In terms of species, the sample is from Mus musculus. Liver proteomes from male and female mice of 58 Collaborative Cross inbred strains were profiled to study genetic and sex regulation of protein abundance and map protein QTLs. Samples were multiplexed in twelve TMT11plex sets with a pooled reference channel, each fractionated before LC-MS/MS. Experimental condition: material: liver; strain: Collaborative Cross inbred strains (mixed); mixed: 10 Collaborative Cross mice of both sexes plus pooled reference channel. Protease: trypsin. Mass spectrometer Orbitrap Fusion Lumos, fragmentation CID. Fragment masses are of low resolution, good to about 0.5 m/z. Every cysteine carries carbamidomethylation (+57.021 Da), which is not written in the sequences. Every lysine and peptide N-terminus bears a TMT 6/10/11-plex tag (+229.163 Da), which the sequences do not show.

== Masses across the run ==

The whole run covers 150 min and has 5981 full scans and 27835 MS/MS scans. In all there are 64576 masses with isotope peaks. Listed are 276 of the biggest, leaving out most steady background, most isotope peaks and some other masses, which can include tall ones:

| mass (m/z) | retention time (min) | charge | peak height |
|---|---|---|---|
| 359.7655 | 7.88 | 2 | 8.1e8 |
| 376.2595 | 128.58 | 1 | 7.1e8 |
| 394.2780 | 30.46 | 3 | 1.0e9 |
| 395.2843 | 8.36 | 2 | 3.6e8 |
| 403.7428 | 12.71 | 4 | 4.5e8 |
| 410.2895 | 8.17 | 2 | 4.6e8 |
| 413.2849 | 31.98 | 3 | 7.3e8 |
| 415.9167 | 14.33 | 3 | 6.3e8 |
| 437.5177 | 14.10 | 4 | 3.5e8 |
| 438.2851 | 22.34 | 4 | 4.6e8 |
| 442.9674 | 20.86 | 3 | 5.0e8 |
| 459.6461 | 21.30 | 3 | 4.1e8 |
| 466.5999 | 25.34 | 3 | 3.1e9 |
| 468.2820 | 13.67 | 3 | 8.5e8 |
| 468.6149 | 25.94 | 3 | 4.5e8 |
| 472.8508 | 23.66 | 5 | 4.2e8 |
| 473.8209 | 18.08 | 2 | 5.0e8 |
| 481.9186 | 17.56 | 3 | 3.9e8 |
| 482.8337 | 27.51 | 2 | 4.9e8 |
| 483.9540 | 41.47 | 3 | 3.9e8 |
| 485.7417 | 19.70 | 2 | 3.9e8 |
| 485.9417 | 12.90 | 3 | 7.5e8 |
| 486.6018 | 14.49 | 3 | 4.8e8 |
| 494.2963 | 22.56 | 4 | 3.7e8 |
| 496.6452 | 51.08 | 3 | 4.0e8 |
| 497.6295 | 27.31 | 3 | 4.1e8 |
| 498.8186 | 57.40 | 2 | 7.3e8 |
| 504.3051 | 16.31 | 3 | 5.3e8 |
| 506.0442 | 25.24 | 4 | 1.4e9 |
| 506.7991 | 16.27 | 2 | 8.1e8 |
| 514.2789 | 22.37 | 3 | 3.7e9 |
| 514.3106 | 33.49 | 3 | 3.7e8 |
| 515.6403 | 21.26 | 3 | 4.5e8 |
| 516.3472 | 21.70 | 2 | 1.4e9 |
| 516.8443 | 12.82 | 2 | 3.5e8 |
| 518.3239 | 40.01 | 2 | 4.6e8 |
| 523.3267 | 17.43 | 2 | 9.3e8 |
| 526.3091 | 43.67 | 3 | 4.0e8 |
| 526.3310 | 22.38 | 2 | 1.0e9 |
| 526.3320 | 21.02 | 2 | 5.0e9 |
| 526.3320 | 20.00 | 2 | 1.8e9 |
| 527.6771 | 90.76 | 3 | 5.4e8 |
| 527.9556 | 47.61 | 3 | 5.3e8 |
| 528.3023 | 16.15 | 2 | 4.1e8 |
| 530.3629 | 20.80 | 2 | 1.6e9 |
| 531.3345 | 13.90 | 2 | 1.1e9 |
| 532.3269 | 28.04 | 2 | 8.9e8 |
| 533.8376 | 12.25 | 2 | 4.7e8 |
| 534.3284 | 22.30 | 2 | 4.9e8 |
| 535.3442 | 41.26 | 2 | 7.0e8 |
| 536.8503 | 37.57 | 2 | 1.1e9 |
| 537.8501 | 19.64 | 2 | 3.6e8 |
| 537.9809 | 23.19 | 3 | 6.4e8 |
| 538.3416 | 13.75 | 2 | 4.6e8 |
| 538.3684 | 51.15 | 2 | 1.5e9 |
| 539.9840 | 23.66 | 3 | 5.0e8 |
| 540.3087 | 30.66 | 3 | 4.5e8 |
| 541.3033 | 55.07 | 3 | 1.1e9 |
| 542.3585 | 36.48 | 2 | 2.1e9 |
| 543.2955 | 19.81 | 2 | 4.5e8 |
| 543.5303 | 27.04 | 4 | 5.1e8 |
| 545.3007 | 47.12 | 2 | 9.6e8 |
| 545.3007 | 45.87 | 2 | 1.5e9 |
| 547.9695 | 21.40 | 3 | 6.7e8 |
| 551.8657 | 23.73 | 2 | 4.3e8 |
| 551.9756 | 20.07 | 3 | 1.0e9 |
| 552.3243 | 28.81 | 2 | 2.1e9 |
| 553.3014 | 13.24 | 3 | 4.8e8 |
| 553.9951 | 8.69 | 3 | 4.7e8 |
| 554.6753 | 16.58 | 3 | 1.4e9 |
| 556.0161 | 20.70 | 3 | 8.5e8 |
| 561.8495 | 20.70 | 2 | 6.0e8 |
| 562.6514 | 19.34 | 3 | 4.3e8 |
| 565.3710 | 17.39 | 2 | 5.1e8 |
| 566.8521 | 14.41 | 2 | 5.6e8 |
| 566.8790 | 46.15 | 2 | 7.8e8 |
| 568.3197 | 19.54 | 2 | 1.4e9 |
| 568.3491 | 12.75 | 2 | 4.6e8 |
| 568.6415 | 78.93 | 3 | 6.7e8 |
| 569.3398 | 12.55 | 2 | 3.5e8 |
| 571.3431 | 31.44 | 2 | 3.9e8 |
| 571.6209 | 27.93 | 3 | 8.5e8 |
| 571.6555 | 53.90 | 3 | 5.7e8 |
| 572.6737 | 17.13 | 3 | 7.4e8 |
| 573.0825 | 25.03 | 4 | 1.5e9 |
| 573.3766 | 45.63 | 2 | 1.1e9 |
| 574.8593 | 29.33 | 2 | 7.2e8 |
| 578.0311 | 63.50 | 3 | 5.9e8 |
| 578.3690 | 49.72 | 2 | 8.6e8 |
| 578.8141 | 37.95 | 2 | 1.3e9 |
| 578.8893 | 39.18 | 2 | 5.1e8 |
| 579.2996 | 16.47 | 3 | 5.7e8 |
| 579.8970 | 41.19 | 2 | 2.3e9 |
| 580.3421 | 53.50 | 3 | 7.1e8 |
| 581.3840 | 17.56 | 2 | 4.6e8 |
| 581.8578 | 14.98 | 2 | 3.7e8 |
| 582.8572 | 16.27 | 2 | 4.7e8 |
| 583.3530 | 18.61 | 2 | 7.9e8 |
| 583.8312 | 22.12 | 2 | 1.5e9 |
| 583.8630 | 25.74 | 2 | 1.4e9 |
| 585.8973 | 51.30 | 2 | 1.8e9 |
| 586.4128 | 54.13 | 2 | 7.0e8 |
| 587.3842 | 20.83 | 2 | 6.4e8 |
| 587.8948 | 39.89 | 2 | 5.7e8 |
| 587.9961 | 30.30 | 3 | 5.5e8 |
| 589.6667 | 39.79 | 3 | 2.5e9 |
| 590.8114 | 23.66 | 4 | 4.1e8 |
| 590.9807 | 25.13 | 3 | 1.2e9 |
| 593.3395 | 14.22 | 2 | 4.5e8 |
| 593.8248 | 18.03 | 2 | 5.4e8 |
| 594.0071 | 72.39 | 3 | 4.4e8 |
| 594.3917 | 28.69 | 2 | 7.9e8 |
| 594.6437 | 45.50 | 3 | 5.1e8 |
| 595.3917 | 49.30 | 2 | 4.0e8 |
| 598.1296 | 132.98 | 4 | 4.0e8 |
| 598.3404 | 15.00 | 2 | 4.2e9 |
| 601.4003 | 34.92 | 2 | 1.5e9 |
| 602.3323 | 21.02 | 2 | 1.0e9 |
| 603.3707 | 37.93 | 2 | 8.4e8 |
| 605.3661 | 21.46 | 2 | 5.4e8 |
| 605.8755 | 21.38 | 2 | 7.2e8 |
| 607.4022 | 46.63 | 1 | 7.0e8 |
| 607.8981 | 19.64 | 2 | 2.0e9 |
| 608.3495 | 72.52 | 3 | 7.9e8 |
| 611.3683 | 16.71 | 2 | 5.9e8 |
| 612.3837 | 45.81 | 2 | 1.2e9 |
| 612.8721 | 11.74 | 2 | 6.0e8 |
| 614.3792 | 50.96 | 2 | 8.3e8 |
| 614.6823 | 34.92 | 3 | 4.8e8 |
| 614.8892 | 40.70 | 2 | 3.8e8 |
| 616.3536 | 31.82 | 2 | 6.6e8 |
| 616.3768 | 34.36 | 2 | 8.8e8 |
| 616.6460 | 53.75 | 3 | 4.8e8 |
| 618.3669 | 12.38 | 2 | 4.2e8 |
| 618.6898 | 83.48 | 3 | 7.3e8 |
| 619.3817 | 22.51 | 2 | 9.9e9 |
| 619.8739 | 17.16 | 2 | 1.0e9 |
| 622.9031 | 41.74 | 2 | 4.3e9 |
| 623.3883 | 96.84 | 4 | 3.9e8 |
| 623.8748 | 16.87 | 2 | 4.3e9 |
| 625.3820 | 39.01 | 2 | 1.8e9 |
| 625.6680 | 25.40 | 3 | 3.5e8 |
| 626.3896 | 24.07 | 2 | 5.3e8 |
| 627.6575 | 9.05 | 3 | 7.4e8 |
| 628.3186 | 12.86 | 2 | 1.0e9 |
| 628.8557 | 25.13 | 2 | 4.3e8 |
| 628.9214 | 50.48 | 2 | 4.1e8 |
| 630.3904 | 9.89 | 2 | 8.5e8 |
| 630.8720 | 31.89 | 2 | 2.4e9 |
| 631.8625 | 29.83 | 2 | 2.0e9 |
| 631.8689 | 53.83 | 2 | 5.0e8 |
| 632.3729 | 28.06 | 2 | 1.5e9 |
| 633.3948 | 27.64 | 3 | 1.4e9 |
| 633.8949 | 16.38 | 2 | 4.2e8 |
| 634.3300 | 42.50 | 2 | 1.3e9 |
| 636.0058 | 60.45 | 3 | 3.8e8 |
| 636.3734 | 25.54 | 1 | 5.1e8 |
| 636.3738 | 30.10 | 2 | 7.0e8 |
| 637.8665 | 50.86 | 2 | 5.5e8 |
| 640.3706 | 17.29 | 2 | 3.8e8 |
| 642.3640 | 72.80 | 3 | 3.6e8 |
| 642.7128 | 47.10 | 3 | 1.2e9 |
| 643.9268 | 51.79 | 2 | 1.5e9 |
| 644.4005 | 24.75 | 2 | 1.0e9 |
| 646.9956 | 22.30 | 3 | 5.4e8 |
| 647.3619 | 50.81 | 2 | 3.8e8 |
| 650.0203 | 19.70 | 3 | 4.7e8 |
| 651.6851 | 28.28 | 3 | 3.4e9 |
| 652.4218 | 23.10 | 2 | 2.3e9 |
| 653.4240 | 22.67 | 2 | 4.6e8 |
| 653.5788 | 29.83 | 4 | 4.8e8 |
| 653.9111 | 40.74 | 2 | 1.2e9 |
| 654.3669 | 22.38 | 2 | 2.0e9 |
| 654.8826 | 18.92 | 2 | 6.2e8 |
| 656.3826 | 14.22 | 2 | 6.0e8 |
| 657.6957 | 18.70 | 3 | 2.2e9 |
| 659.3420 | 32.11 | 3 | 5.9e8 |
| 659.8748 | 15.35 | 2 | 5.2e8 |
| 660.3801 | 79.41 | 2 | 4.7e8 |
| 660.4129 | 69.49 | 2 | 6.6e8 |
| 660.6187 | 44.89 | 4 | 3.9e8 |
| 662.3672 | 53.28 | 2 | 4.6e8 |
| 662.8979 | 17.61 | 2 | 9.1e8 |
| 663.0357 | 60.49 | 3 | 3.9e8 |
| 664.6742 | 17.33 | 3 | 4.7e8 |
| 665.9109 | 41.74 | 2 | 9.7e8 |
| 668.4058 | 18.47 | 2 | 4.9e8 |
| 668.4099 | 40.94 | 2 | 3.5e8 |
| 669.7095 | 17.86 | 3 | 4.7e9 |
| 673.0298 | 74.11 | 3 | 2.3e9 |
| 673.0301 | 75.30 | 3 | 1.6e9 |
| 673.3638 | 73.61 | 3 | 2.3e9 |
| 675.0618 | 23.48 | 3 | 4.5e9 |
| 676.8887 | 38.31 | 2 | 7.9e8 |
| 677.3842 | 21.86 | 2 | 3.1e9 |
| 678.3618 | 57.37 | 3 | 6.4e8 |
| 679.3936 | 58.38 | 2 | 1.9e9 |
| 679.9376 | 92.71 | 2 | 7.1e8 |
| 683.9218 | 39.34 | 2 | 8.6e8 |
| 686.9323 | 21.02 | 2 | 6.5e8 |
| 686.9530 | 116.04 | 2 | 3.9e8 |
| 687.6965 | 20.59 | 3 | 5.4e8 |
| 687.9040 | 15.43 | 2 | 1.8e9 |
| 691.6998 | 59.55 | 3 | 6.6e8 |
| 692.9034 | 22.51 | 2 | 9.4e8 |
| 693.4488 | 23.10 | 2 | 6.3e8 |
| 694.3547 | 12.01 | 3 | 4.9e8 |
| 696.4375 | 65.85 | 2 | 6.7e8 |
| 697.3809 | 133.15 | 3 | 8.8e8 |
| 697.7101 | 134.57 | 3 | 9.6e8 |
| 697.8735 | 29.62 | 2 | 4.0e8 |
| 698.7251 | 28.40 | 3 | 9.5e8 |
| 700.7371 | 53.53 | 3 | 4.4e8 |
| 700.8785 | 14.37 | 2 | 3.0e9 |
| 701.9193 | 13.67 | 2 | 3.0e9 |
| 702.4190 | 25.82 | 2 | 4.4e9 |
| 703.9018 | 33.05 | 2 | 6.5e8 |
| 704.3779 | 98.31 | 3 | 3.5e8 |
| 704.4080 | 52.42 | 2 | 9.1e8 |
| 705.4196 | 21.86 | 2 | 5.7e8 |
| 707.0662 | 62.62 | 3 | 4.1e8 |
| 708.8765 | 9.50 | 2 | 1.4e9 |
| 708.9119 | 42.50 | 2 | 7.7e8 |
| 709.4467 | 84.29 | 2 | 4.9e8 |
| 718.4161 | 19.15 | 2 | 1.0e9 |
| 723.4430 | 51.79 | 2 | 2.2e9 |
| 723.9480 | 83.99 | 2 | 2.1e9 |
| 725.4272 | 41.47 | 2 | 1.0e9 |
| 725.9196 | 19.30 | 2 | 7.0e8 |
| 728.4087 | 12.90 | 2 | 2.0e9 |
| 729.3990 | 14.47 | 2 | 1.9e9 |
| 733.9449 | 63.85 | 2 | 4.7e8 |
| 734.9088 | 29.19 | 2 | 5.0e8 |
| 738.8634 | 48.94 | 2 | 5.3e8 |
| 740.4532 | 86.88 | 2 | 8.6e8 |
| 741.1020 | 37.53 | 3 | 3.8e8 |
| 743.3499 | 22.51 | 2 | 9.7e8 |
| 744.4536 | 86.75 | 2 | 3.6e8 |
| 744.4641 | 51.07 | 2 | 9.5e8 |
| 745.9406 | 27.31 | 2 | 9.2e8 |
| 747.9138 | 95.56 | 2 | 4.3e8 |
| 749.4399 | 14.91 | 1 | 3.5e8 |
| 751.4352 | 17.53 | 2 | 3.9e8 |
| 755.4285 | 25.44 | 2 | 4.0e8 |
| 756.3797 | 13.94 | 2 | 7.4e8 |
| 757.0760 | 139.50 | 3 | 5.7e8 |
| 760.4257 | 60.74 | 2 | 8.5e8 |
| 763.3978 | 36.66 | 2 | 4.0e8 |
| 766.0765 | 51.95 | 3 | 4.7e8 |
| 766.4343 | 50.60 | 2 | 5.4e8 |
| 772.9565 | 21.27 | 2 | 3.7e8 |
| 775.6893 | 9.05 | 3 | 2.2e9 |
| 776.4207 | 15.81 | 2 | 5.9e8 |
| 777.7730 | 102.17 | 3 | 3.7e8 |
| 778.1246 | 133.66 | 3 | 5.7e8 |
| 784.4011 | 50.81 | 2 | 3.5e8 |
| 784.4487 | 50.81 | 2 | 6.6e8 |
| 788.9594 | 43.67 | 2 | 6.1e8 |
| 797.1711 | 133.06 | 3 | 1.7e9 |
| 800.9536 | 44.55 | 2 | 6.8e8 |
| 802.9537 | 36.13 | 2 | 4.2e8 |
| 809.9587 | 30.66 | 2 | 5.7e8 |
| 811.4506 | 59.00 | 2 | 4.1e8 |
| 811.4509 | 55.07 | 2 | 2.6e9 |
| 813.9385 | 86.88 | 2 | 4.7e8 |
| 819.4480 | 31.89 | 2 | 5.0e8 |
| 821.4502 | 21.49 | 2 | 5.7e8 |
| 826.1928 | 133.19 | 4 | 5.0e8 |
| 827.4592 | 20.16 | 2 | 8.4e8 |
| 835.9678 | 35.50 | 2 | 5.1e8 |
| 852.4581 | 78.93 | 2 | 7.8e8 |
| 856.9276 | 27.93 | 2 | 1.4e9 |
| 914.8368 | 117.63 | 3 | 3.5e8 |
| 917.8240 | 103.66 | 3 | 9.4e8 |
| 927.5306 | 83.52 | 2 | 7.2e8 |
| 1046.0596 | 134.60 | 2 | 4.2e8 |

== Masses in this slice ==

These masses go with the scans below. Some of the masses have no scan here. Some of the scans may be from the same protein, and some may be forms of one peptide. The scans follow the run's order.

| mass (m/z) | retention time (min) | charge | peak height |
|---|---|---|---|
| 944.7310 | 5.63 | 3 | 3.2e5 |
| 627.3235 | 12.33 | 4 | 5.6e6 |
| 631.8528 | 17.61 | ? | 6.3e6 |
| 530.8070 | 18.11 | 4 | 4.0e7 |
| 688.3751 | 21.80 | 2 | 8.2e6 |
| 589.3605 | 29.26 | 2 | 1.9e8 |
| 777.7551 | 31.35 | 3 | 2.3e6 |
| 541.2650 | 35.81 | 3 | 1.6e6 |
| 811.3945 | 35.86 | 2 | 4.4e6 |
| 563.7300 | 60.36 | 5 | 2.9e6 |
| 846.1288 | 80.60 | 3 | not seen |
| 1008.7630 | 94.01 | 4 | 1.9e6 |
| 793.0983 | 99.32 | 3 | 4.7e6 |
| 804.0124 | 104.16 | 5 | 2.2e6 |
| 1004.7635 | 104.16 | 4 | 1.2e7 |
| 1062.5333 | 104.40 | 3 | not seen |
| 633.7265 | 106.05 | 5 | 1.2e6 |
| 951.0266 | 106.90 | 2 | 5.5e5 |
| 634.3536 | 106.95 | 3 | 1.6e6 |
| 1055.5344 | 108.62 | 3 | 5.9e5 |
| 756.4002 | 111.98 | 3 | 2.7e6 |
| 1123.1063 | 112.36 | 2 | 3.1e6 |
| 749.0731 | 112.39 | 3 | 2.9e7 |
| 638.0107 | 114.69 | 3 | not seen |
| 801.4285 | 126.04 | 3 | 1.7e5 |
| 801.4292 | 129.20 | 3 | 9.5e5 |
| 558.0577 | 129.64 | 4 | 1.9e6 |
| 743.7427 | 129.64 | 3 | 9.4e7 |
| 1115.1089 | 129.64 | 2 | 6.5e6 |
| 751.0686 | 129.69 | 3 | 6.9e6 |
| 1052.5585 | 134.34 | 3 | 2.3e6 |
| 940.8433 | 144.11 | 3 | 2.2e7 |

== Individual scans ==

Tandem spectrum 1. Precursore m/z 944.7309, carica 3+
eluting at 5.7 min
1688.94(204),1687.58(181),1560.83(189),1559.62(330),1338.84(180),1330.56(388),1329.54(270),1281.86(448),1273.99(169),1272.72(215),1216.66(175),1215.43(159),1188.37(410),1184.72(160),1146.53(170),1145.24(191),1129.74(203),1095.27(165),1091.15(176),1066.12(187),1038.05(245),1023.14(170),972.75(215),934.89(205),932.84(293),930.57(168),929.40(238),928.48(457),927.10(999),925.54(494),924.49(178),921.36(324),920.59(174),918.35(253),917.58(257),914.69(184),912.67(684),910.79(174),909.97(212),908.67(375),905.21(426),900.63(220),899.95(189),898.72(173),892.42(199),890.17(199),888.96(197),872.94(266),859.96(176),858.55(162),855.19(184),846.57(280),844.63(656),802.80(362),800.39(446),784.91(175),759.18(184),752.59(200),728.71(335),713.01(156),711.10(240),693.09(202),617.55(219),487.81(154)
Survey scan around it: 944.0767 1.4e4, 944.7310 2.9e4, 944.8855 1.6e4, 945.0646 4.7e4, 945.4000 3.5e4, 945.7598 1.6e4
Identified fragments: 752.59 y13²⁺; 759.18 y7; 844.63 b13²⁺; 908.67 b14²⁺; 924.49 b7-H2O; 1145.24 y10; 1188.37 b19²⁺; 1273.99 y22²⁺; 1329.54 b10 or b22²⁺; 1687.58 b13
Assignment: GPGDEEQEEETQEQEEGDEGEPR 60% or something else 40%

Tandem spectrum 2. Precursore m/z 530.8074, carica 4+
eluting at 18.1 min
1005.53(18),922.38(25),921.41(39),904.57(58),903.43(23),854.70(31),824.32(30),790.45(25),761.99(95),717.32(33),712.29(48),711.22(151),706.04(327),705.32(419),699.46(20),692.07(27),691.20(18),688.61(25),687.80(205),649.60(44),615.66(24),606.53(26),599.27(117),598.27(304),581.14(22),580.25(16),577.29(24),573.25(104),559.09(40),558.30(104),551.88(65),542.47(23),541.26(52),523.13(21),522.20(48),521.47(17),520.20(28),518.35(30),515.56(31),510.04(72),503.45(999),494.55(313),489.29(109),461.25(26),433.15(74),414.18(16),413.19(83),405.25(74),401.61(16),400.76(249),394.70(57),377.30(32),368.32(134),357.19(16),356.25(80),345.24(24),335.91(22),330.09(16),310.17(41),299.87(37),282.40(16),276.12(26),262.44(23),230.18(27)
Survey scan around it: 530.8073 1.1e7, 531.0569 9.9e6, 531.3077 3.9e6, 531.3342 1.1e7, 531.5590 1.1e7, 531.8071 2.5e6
Identified fragments: 276.12 y2; 356.25 y6²⁺; 413.19 y3; 414.18 y3 isotope; 461.25 y8²⁺; 503.45 b5²⁺; 541.26 y4; 558.30 y10²⁺; 577.29 b3; 598.27 y5; 599.27 y5 isotope; 705.32 b9²⁺; 711.22 y6; 712.29 y6 isotope; 761.99 b10²⁺; 790.45 b11²⁺; 824.32 y7; 854.70 b12²⁺; 921.41 y8; 922.38 y8 isotope; 1005.53 b5
Assignment: MSEAKPPPLLGQHTR 99%

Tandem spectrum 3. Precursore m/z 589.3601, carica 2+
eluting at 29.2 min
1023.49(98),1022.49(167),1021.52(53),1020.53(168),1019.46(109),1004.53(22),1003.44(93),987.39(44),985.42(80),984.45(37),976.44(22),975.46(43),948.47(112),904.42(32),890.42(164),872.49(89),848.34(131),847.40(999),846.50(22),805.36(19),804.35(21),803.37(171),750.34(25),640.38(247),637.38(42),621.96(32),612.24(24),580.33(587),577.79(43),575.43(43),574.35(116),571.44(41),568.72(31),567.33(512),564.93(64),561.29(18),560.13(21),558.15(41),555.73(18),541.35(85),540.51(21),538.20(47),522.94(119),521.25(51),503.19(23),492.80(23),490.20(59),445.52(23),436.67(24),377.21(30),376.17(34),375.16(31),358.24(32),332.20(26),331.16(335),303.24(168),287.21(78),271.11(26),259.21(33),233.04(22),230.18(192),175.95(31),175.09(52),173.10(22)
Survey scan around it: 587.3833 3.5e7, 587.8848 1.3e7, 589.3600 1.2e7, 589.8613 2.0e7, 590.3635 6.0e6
Identified fragments: 175.09 y1; 271.11 y2-NH3; 303.24 a1; 331.16 b1; 375.16 y3; 521.25 y4-NH3; 538.20 y4; 541.35 b3; 580.33 parent-H2O²⁺; 637.38 y5; 640.38 b4; 750.34 y6; 803.37 b5; 804.35 b5 isotope; 847.40 y7; 848.34 y7 isotope; 872.49 b6-H2O; 890.42 b6; 985.42 b7-H2O; 1003.44 b7; 1004.53 b7 isotope
Assignment: TPLVYSLR 99%

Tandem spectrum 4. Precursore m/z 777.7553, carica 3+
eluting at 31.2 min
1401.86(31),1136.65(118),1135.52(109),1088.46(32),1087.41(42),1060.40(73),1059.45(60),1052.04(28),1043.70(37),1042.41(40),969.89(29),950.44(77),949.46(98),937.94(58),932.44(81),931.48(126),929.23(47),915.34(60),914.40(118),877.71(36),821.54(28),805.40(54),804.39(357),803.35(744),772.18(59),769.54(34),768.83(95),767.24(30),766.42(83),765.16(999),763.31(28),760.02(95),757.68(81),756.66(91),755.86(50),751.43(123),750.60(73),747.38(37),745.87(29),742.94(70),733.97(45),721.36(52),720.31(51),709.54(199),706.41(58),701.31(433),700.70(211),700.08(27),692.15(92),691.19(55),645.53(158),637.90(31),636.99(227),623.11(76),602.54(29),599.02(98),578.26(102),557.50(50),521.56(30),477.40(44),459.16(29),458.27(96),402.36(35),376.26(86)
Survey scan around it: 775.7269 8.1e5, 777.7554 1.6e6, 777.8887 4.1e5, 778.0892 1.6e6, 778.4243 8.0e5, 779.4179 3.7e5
Identified fragments: 376.26 y1; 458.27 b2; 477.40 y2; 578.26 y3; 599.02 y8²⁺; 636.99 b8²⁺; 692.15 y9²⁺ or b9-H2O²⁺; 701.31 b9²⁺; 706.41 y4; 720.31 b4; 765.16 b10²⁺; 803.35 y5; 804.39 y5 isotope; 821.54 b5; 914.40 y6-NH3; 915.34 y6-NH3 isotope; 931.48 y6; 949.46 b6; 1059.45 y7; 1135.52 b7
Assignment: LDVYTQWHQQPQTTK 99%

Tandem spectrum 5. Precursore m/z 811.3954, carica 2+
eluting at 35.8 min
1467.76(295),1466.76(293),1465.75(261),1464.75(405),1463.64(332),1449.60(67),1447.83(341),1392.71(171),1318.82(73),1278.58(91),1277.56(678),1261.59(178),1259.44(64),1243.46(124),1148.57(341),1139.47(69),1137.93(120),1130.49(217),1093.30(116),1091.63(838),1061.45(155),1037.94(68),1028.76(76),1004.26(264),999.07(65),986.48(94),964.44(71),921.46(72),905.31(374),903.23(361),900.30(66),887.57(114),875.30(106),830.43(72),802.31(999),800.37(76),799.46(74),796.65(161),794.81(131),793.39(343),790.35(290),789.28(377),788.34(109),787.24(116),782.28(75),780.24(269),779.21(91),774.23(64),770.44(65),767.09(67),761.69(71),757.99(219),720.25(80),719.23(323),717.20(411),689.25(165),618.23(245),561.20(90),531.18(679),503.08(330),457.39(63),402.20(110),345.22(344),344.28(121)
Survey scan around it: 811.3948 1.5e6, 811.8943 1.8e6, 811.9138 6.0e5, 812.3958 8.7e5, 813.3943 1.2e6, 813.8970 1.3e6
Identified fragments: 345.22 b1; 402.20 b2; 503.08 a3; 531.18 b3; 561.20 y5; 618.23 y6; 689.25 a4; 717.20 b4; 719.23 y7; 720.25 y7 isotope; 802.31 parent-H2O²⁺; 875.30 a5; 903.23 b5; 905.31 y8; 986.48 b6-H2O; 1004.26 b6; 1061.45 b7; 1091.63 y9; 1130.49 b8-H2O; 1148.57 b8; 1243.46 b9-H2O; 1259.44 y11-H2O; 1261.59 b9; 1277.56 y11; 1278.58 y11 isotope; 1447.83 b11
Assignment: DGEWWTGSIGER 99%

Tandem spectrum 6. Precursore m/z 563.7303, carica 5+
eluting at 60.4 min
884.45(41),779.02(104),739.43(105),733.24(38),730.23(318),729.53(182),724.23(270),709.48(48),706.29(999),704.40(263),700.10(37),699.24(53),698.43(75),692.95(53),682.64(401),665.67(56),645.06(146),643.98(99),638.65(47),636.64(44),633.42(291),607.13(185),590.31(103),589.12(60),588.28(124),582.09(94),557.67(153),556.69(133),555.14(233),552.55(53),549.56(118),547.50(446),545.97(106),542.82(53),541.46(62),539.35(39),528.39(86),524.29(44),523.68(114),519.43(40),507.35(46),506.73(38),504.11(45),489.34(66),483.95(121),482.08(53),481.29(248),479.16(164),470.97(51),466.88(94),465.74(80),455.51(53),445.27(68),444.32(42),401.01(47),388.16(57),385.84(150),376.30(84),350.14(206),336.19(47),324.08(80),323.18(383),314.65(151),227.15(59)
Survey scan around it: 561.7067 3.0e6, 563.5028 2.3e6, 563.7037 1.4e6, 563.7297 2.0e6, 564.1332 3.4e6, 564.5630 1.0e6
Identified fragments: 314.65 b4²⁺; 323.18 y3²⁺; 350.14 b5²⁺; 376.30 y1; 385.84 b6²⁺; 481.29 b3; 523.68 b8²⁺; 547.50 y10³⁺; 588.28 b9²⁺; 682.64 y13³⁺; 706.29 y14³⁺; 730.23 y15³⁺; 779.02 y16³⁺
Assignment: GGHFAAFEEPKLLAQDIRK 99%

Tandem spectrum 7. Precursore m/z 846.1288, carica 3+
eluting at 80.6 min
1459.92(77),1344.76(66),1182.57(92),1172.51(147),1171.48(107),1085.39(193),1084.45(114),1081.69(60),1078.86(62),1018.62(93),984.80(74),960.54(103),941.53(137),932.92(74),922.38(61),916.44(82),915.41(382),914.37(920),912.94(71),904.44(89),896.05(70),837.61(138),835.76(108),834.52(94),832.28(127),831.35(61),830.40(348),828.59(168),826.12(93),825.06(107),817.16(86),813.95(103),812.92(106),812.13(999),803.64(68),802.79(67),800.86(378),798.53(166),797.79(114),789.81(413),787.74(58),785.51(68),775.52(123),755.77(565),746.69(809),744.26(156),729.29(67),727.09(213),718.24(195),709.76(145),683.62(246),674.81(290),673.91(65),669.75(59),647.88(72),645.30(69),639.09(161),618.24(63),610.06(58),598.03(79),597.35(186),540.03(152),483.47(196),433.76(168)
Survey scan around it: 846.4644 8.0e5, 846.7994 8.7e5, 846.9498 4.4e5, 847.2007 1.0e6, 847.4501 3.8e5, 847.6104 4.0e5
Identified fragments: 433.76 b6²⁺; 483.47 b7²⁺; 540.03 b8²⁺; 597.35 b9²⁺; 618.24 y5; 647.88 b10²⁺; 683.62 b11²⁺; 727.09 b12²⁺; 746.69 y6 or b13-H2O²⁺; 755.77 b13²⁺; 812.13 b14²⁺; 835.76 y16²⁺; 904.44 y17²⁺; 914.37 y8; 915.41 y8 isotope; 1078.86 b8; 1084.45 y10; 1171.48 y11
Assignment: SPLTTHVLDTASGLPAQGLCLR 99%

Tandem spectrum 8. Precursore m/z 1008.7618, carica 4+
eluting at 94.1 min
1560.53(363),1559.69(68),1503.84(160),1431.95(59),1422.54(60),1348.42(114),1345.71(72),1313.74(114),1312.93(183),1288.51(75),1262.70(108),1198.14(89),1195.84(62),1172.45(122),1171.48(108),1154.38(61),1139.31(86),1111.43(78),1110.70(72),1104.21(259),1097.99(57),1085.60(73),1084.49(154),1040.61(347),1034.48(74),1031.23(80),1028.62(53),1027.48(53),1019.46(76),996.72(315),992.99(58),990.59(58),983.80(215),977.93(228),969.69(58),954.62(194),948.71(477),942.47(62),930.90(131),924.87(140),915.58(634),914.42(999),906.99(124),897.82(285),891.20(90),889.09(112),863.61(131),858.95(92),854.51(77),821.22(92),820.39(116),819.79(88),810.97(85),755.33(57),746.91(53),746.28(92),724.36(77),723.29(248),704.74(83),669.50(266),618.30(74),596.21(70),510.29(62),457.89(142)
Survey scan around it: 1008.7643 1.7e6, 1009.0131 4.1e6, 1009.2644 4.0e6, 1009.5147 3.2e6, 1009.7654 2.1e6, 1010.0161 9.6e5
Against scan 7, this peptide measures about 1495.65 Da heavier. Shared peaks include scan 7's y5, y8, y10 and y11. Shifted by that mass, divided by the ion's charge: scan 7's b14²⁺ to 1559.69 (b28²⁺ here).
Identified fragments: 457.89 y8²⁺; 510.29 b7²⁺; 618.30 y5; 669.50 b10²⁺; 704.74 b11²⁺; 723.29 b4; 724.36 b4 isotope; 746.28 y6; 755.33 b12²⁺; 819.79 b13²⁺; 820.39 b5; 858.95 b22³⁺; 863.61 b14²⁺; 906.99 b15²⁺; 914.42 y8; 915.58 y8 isotope; 930.90 b24³⁺; 983.80 b26³⁺; 1019.46 b7; 1027.48 y9; 1040.61 b28³⁺; 1084.49 y10; 1085.60 y10 isotope; 1104.21 b19-H2O²⁺ or y32³⁺; 1110.70 y21²⁺; 1171.48 y11; 1172.45 b20-H2O²⁺ or b9-H2O; 1312.93 y25²⁺; 1348.42 y26²⁺; 1559.69 b28²⁺
Assignment: HLGWPQAGNM[Oxidation]ATESSPLTTHVLDTASGLPAQGLCLR 99%

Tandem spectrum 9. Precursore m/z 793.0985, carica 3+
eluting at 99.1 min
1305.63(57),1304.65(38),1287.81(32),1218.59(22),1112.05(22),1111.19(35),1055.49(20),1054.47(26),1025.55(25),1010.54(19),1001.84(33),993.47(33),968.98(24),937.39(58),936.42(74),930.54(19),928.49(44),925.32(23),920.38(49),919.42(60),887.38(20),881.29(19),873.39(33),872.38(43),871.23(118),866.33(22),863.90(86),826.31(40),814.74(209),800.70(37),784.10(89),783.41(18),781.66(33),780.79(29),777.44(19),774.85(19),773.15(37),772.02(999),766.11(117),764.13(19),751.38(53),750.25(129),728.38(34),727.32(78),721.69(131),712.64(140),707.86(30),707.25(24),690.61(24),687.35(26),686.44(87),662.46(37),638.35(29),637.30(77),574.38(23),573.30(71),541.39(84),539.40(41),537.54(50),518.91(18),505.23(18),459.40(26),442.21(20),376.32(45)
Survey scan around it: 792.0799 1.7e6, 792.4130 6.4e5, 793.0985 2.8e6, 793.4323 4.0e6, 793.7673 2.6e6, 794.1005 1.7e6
Identified fragments: 376.32 y1; 541.39 b3; 637.30 y3; 638.35 y3 isotope; 662.46 y8²⁺; 712.64 b10-H2O²⁺; 721.69 b10²⁺; 727.32 b4; 728.38 b4 isotope; 750.25 y4; 751.38 y4 isotope; 814.74 b11²⁺; 871.23 b12²⁺; 936.42 y5; 1054.47 b7; 1304.65 b9
Assignment: VLVWPTEYSHWINM[Oxidation]K 99%

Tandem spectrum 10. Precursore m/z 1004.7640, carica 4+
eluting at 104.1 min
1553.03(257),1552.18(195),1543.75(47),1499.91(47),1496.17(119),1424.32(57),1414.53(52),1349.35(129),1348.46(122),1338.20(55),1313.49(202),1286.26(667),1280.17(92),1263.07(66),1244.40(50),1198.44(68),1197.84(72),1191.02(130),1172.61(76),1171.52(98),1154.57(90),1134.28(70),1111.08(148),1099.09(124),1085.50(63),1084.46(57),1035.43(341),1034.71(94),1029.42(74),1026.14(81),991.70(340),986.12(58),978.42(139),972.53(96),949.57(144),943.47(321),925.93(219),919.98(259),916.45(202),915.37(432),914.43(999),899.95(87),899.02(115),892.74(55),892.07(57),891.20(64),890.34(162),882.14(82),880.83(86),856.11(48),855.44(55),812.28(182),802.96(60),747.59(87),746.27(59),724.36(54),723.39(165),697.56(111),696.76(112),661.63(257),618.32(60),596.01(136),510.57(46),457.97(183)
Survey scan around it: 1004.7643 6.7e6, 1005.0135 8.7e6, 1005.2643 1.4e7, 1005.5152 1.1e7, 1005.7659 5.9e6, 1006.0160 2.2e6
Compared with scan 8, the neutral mass is about 15.99 Da lighter. Shared peaks include scan 8's y5, y6, y8, y8²⁺, y10, y11, y21²⁺ and y26²⁺. Moved by the same mass, divided by the ion's charge: scan 8's b10²⁺ to 661.63, b11²⁺ to 696.76, b12²⁺ to 747.59, b13²⁺ to 812.28, b14²⁺ to 855.44.
Identified fragments: 457.97 y8²⁺; 596.01 b9²⁺; 618.32 y5; 661.63 b10²⁺; 696.76 b11²⁺; 723.39 b4; 724.36 b4 isotope; 746.27 y6; 747.59 b12²⁺; 812.28 b13²⁺; 855.44 b14²⁺; 899.02 b15²⁺; 914.43 y8; 915.37 y8 isotope; 978.42 b26³⁺; 1084.46 y10; 1111.08 y21²⁺; 1154.57 y11-NH3 or y22²⁺; 1171.52 y11; 1197.84 y23²⁺; 1348.46 y26²⁺; 1552.18 b28²⁺
Assignment: HLGWPQAGNMATESSPLTTHVLDTASGLPAQGLCLR 90%

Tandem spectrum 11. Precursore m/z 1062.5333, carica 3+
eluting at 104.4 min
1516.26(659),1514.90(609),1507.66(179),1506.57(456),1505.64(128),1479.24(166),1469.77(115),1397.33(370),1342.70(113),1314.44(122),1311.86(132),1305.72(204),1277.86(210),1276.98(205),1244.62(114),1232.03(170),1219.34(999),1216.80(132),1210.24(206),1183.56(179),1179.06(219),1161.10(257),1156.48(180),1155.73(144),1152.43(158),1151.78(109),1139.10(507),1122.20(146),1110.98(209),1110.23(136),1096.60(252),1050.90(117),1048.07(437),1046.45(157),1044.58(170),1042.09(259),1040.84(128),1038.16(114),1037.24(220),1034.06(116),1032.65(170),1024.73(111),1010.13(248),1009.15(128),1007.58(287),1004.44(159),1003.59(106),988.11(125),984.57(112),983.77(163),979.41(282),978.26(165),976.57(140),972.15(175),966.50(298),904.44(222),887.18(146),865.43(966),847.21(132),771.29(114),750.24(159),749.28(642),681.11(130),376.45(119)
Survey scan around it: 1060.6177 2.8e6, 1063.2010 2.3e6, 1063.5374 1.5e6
Identified fragments: 749.28 b4; 750.24 b4 isotope; 865.43 y6; 904.44 b13²⁺; 966.50 y7; 978.26 b14²⁺; 1037.24 b7; 1038.16 b7 isotope; 1042.09 b15²⁺; 1110.98 b16²⁺; 1161.10 b17²⁺; 1183.56 y18²⁺; 1219.34 y19²⁺; 1276.98 y20²⁺; 1397.33 y22²⁺
Assignment: YLQDAGCPVFLYEFQHTPSSFAK plus a sodium ion in place of a proton (+21.982 Da), site not determined 90%

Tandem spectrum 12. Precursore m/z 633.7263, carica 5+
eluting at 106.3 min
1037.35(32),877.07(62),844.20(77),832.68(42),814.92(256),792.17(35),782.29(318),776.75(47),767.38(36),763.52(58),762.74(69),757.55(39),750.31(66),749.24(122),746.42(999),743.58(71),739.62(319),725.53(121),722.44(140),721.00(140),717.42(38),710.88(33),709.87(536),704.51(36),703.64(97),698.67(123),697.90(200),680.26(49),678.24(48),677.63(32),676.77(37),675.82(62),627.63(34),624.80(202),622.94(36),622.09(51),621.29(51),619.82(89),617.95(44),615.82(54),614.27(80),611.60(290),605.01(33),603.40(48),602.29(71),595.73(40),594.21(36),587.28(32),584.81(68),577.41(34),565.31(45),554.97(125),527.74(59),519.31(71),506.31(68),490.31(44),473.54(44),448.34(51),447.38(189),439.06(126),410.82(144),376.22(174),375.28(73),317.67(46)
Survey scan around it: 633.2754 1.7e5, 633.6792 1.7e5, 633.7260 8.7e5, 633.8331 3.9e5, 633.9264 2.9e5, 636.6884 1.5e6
Identified fragments: 376.22 y1; 410.82 b5²⁺; 447.38 y2; 448.34 y2 isotope; 506.31 b2; 594.21 y3; 709.87 y16³⁺; 749.24 b4; 782.29 y18³⁺; 1037.35 b7
Assignment: YLQDAGCPVFLYEFQHTPSSFAK selected as M+1 99%

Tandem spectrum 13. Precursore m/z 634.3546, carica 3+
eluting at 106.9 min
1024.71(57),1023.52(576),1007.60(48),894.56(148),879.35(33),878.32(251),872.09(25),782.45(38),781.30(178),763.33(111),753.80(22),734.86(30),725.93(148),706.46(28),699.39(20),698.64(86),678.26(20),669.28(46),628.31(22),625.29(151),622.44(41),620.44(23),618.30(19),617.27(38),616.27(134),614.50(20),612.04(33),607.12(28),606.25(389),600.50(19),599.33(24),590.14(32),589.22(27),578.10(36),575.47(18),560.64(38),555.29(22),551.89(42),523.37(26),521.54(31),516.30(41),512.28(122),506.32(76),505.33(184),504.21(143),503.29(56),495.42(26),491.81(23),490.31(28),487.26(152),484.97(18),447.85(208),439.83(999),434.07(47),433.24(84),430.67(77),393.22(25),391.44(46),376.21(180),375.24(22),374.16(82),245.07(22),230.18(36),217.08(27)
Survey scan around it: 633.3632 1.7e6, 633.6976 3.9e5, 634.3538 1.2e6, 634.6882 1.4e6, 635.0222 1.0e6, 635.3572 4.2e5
Identified fragments: 376.21 y1; 439.83 y5²⁺; 447.85 b5²⁺; 487.26 y2-H2O; 504.21 y6²⁺; 505.33 y2; 512.28 b6²⁺; 606.25 a3; 616.27 b3-H2O or y3-H2O; 625.29 b8-H2O²⁺ or y8-H2O²⁺; 698.64 y9²⁺ or b9²⁺; 781.30 y4 or b4; 878.32 y5; 879.35 y5 isotope; 894.56 b5; 1007.60 y6; 1023.52 b6; 1024.71 b6 isotope
Assignment: LYQFIEPFEEK 99%

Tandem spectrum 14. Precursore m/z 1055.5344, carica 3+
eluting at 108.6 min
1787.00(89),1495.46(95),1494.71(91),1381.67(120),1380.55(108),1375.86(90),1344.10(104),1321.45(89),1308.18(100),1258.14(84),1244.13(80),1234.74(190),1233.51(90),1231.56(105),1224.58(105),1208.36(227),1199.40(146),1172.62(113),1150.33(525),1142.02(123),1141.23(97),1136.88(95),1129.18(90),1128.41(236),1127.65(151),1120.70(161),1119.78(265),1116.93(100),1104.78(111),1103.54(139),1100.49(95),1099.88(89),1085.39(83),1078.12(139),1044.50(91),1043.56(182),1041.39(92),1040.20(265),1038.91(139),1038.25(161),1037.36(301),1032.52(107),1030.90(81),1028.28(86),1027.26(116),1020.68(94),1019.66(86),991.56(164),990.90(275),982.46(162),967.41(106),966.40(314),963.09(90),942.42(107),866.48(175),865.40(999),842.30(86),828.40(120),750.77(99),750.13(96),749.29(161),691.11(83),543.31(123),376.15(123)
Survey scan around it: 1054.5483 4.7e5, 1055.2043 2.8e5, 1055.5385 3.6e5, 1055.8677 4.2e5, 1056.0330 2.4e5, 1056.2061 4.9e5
Relative to scan 11, this peptide measures about 21.00 Da lighter. Recurring here: that scan's y6 and y7. Shifted by that mass, divided by the ion's charge: that scan's b16²⁺ to 1100.49, b17²⁺ to 1150.33, y18²⁺ to 1172.62, y19²⁺ to 1208.36.
Identified fragments: 376.15 y1; 865.40 y6; 866.48 y6 isotope; 966.40 y7; 1100.49 b16²⁺; 1103.54 y8; 1150.33 b17²⁺; 1172.62 y18²⁺; 1208.36 y19²⁺; 1231.56 y9; 1233.51 b19-H2O²⁺; 1381.67 b10; 1494.71 b11
Assignment: YLQ[Deamidated]DAGCPVFLYEFQHTPSSFAK 65% or YLQDAGCPVFLYEFQHTPSSFAK selected as M+1 10% or something else 25%

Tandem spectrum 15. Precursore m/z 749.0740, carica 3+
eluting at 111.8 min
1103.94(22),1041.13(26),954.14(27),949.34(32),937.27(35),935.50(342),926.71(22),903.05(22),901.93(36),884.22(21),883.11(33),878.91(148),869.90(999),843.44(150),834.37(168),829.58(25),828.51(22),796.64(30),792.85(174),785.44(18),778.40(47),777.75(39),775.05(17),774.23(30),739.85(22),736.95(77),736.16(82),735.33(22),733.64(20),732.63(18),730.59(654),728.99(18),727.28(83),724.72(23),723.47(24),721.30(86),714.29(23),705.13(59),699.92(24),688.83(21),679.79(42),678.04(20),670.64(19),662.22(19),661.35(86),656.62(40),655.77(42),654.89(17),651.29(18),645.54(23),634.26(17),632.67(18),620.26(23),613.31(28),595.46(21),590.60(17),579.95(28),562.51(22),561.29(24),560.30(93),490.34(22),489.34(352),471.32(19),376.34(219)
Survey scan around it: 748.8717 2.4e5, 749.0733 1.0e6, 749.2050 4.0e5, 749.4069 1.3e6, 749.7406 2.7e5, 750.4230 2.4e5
Identified fragments: 376.34 y1; 489.34 y2; 490.34 y2 isotope; 560.30 y3; 561.29 y3 isotope; 661.35 y4; 662.22 y4 isotope; 679.79 b10²⁺; 727.28 b11-H2O²⁺; 736.16 b11²⁺; 792.85 b12²⁺; 834.37 b13-H2O²⁺; 843.44 b13²⁺; 869.90 b14-H2O²⁺; 878.91 b14²⁺; 935.50 b15²⁺
Assignment: VDFDTM[Oxidation]STTDLLTALK 99%

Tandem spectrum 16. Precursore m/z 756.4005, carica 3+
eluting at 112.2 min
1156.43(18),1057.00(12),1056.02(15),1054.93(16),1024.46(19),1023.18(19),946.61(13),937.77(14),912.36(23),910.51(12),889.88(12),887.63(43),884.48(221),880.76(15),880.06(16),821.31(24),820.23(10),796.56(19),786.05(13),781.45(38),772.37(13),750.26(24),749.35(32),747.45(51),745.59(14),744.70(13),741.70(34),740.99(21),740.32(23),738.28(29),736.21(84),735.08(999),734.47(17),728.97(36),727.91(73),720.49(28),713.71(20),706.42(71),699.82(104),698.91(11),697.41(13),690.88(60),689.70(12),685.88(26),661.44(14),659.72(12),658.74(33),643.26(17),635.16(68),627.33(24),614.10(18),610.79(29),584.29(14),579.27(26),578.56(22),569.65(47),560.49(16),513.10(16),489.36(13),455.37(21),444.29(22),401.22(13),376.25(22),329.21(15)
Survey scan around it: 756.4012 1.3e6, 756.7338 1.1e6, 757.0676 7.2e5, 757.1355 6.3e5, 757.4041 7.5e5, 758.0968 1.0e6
Identified fragments: 376.25 y1; 444.29 b2; 690.88 b10²⁺; 706.42 b4; 738.28 b11-H2O²⁺; 747.45 b11²⁺; 781.45 y12²⁺; 887.63 y6
Assignment: VDFDTM[Oxidation]STTDLLTALK with a sodium ion in place of a proton (+21.982 Da); the site is not settled 40% or something else 60%

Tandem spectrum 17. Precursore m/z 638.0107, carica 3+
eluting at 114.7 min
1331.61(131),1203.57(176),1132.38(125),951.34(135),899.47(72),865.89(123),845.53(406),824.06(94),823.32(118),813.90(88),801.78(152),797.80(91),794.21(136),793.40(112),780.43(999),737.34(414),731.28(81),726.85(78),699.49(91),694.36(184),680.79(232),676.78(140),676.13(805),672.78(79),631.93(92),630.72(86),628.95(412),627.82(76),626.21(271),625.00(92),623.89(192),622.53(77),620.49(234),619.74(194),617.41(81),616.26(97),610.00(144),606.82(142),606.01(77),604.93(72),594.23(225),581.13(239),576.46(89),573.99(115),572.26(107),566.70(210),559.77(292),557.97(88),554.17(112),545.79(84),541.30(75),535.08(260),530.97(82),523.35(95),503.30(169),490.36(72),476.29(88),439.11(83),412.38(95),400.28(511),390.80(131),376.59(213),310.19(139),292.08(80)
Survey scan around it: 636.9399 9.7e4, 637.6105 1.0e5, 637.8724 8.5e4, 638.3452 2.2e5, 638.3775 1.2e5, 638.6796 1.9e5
Identified fragments: 292.08 y2-H2O; 310.19 y2; 400.28 b2; 439.11 y3; 503.30 b7²⁺; 559.77 b8²⁺; 576.46 b4-H2O; 594.23 b4; 680.79 b10²⁺; 737.34 b11²⁺; 780.43 b5; 794.21 y6; 865.89 b13²⁺; 1132.38 y9
Assignment: GLPPWPQLNQLEQY 99%

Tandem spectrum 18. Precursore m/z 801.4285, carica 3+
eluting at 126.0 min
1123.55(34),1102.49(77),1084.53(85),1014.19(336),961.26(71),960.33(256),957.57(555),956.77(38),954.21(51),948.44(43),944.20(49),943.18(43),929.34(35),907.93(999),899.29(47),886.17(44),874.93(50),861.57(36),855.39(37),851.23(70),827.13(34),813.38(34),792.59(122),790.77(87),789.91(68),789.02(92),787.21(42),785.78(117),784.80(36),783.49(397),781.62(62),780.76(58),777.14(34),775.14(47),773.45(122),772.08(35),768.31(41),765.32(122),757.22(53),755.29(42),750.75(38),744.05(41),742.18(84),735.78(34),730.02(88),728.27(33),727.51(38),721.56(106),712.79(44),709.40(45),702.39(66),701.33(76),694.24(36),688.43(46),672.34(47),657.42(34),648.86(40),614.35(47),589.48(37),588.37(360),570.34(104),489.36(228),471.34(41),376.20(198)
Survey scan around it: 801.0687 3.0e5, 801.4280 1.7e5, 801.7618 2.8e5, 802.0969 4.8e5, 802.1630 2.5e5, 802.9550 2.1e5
Identified fragments: 376.20 y1; 471.34 y2-H2O; 489.36 y2; 570.34 y3-H2O; 588.37 y3; 589.48 y3 isotope; 701.33 y4; 730.02 b11²⁺; 813.38 b5; 907.93 b14²⁺; 957.57 b15²⁺; 960.33 b6; 961.26 b6 isotope; 1014.19 b16²⁺
Assignment: FM[Oxidation]MGTFPGCLADQIVLK 50% or FMM[Oxidation]GTFPGCLADQIVLK 50%

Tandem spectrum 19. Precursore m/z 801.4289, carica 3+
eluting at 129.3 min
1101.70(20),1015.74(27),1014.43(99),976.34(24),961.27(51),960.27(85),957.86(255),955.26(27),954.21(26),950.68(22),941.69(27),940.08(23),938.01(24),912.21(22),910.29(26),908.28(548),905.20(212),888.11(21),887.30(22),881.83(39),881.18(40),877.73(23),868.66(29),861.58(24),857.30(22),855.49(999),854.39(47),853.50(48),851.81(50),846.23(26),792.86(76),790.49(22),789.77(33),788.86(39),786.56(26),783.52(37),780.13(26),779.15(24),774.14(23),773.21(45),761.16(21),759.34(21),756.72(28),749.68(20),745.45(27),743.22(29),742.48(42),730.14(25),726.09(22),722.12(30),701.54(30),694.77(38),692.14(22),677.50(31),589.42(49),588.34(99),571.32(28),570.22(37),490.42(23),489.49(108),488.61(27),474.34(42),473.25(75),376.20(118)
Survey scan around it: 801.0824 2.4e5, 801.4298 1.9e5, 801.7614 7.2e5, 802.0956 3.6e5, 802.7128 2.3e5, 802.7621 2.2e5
Identified fragments: 376.20 y1; 489.49 y2; 490.42 y2 isotope; 588.34 y3; 589.42 y3 isotope; 701.54 y4; 908.28 b14²⁺; 957.86 b15²⁺; 960.27 b6; 961.27 b6 isotope; 1014.43 b16²⁺
Assignment: FM[Oxidation]MGTFPGCLADQIVLK 55% or FMM[Oxidation]GTFPGCLADQIVLK 30%

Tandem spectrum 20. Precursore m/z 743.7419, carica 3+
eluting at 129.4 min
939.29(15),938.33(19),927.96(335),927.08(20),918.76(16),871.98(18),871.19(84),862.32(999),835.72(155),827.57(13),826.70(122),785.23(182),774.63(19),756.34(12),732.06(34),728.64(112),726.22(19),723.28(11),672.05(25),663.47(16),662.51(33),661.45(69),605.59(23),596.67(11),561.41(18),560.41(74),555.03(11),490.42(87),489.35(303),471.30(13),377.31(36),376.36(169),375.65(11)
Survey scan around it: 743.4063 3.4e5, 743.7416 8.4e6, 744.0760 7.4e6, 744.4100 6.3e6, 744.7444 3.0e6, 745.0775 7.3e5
Against scan 15, the neutral mass is about 16.00 Da lighter. The peaks in common include scan 15's y1, y2, y3 and y4. Shifted by that mass, divided by the ion's charge: that scan's b10²⁺ to 672.05, b11²⁺ to 728.64, b12²⁺ to 785.23, b13²⁺ to 835.72, b14²⁺ to 871.19.
Identified fragments: 376.36 y1; 377.31 y1 isotope; 489.35 y2; 490.42 y2 isotope; 560.41 y3; 561.41 y3 isotope; 661.45 y4; 662.51 y4 isotope; 672.05 b10²⁺; 728.64 b11²⁺; 785.23 b12²⁺; 826.70 b13-H2O²⁺; 835.72 b13²⁺; 862.32 b14-H2O²⁺; 871.19 b14²⁺; 927.96 b15²⁺
Assignment: VDFDTMSTTDLLTALK 90%

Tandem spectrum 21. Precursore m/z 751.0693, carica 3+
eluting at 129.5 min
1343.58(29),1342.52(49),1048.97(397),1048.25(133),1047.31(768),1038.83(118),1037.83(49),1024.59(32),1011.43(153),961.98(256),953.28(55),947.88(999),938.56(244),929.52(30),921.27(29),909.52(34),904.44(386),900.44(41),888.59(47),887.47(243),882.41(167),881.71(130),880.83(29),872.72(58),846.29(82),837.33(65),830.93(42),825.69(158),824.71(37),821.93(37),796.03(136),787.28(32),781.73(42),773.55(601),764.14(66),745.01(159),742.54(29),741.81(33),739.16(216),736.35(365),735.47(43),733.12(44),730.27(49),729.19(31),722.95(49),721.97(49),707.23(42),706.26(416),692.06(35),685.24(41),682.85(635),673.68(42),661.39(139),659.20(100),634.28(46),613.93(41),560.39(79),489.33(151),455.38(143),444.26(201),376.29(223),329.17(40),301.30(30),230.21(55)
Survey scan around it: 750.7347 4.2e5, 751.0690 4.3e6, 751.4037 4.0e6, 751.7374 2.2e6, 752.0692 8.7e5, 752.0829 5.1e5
Identified fragments: nothing assigned
Assignment: no peptide assigned

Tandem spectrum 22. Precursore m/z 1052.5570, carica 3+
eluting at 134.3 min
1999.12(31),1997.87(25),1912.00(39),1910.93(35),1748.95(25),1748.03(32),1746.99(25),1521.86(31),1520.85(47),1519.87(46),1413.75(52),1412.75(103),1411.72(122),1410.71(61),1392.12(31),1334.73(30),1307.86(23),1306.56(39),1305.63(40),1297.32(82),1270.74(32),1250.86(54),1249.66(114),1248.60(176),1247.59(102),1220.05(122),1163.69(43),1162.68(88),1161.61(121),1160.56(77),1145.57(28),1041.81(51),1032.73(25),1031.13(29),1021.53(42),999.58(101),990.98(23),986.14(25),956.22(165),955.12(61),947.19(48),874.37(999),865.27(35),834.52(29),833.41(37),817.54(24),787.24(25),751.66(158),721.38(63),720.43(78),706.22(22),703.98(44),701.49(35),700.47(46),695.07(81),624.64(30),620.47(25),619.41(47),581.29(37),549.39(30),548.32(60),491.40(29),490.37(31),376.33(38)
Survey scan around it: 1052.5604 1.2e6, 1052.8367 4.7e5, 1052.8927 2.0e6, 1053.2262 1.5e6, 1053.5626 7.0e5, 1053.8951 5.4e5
Identified fragments: 376.33 y1; 490.37 b2; 548.32 y3; 619.41 y4; 620.47 y4 isotope; 700.47 b4; 720.43 y5; 833.41 y6; 955.12 b14²⁺; 1160.56 y9; 1220.05 y20-NH3²⁺ or y20-H2O²⁺; 1247.59 y10; 1410.71 y11
Assignment: IFPISEDCLTLNIYSPTEITAGDK 90%

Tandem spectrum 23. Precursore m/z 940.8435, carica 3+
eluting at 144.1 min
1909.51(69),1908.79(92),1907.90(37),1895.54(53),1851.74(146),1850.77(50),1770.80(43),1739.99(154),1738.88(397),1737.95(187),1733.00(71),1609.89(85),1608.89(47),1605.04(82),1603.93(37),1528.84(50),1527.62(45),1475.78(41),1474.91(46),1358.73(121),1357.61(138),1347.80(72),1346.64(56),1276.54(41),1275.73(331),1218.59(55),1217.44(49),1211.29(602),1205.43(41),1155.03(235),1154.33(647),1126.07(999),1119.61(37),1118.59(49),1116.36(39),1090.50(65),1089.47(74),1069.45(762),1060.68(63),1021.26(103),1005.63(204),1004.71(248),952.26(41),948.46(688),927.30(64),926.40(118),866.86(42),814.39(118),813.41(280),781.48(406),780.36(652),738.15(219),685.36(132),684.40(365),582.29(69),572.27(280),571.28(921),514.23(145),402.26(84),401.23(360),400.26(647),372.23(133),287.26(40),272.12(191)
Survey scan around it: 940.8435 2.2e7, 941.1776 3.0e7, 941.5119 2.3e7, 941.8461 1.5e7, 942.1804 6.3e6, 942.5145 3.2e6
Identified fragments: 272.12 y2; 287.26 b1; 372.23 a2; 400.26 b2; 401.23 y3; 402.26 y3 isotope; 514.23 y4; 571.28 y5; 572.27 y5 isotope; 684.40 y6; 685.36 y6 isotope; 738.15 b11²⁺; 780.36 b5; 781.48 b5 isotope; 813.41 y7; 814.39 y7 isotope; 926.40 y8; 927.30 y8 isotope; 948.46 b14²⁺; 1004.71 b15²⁺; 1021.26 y17²⁺; 1069.45 b16²⁺; 1089.47 y9; 1118.59 b8; 1119.61 b8 isotope; 1126.07 b17²⁺; 1154.33 b18²⁺; 1211.29 y20²⁺; 1346.64 y11; 1474.91 b11; 1475.78 b11 isotope; 1603.93 b12
Assignment: GLPPWPQLN[Deamidated]QLEQYLEIGLEPR 60% or GLPPWPQLNQ[Deamidated]LEQYLEIGLEPR 35%

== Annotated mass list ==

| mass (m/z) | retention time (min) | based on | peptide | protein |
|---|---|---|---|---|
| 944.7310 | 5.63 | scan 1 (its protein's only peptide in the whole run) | GPGDEEQEEETQEQEEGDEGEPR (uncertain) | Rnf167, if the peptide is right (rests on one peptide) |
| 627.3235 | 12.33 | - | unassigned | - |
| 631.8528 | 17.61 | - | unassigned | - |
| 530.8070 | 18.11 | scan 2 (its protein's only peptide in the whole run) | MSEAKPPPLLGQHTR | Sugct (rests on one peptide) |
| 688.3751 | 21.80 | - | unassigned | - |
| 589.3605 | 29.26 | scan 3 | TPLVYSLR | Ugt2b1 |
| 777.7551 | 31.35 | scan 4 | LDVYTQWHQQPQTTK | Palld |
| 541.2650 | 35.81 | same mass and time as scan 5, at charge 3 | DGEWWTGSIGER | Itsn2 |
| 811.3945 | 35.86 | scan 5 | DGEWWTGSIGER | Itsn2 |
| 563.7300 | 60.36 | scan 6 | GGHFAAFEEPKLLAQDIRK | Ephx1 |
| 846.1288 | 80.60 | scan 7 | SPLTTHVLDTASGLPAQGLCLR | Urah |
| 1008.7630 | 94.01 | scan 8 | HLGWPQAGNM[Oxidation]ATESSPLTTHVLDTASGLPAQGLCLR | Urah |
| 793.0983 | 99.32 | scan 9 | VLVWPTEYSHWINM[Oxidation]K | Ugt2b1 |
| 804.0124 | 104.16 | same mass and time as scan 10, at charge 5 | HLGWPQAGNMATESSPLTTHVLDTASGLPAQGLCLR | Urah |
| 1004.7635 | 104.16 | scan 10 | HLGWPQAGNMATESSPLTTHVLDTASGLPAQGLCLR | Urah |
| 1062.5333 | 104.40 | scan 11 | YLQDAGCPVFLYEFQHTPSSFAK with a sodium ion in place of a proton (+21.982 Da) (unlocalised) | Ces3a |
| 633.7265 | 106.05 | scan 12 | YLQDAGCPVFLYEFQHTPSSFAK selected as M+1 | Ces3a |
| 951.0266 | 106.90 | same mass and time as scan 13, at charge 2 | LYQFIEPFEEK | Cnot10 |
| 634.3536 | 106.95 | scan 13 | LYQFIEPFEEK | Cnot10 |
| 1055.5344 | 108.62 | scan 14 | YLQ[Deamidated]DAGCPVFLYEFQHTPSSFAK (uncertain) | Ces3a, if the peptide is right |
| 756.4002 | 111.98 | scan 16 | VDFDTM[Oxidation]STTDLLTALK with a sodium ion in place of a proton (+21.982 Da); the site is not settled (only a guess) | Ugt2b1, if the peptide is right |
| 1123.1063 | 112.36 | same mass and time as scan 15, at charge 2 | VDFDTM[Oxidation]STTDLLTALK | Ugt2b1 |
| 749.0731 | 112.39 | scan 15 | VDFDTM[Oxidation]STTDLLTALK | Ugt2b1 |
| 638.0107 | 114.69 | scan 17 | GLPPWPQLNQLEQY | Ces3a (or a close relative) |
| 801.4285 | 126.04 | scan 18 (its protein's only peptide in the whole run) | FM[Oxidation]MGTFPGCLADQIVLK (site uncertain) | Mrps24 (rests on one peptide) |
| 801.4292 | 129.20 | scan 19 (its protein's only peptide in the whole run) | FM[Oxidation]MGTFPGCLADQIVLK (site uncertain) | Mrps24 (rests on one peptide) |
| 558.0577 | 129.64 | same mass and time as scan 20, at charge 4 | VDFDTMSTTDLLTALK | Ugt2b1 |
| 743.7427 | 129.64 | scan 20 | VDFDTMSTTDLLTALK | Ugt2b1 |
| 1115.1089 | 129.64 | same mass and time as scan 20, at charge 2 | VDFDTMSTTDLLTALK | Ugt2b1 |
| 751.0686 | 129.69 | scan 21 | unassigned | - |
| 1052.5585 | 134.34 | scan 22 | IFPISEDCLTLNIYSPTEITAGDK | Ces3a (or a close relative) |
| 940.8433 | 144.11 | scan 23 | GLPPWPQLN[Deamidated]QLEQYLEIGLEPR (site uncertain) | Ces3a |

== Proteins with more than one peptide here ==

- Scans 3, 9, 15 and 20: 3 peptides of UDP-glucuronosyltransferase (Ugt2b1, Q8R084). These scans cover residues 26-40, 167-174 and 416-431 of its 529 residues. Scan 16 may belong here too.
- Scans 7, 8 and 10: 2 peptides of 5-hydroxyisourate hydrolase (Urah, A0A0A0MQC3). These scans cover residues 15-50 of its 141 residues.
- Scans 11, 12, 17, 22 and 23: 4 peptides of Carboxylesterase 3A (Ces3a, Q63880). These scans cover residues 120-143, 428-450 and 513-534 of its 571 residues. 2 of the peptides could also come from a close relative. Scan 14 may belong here too.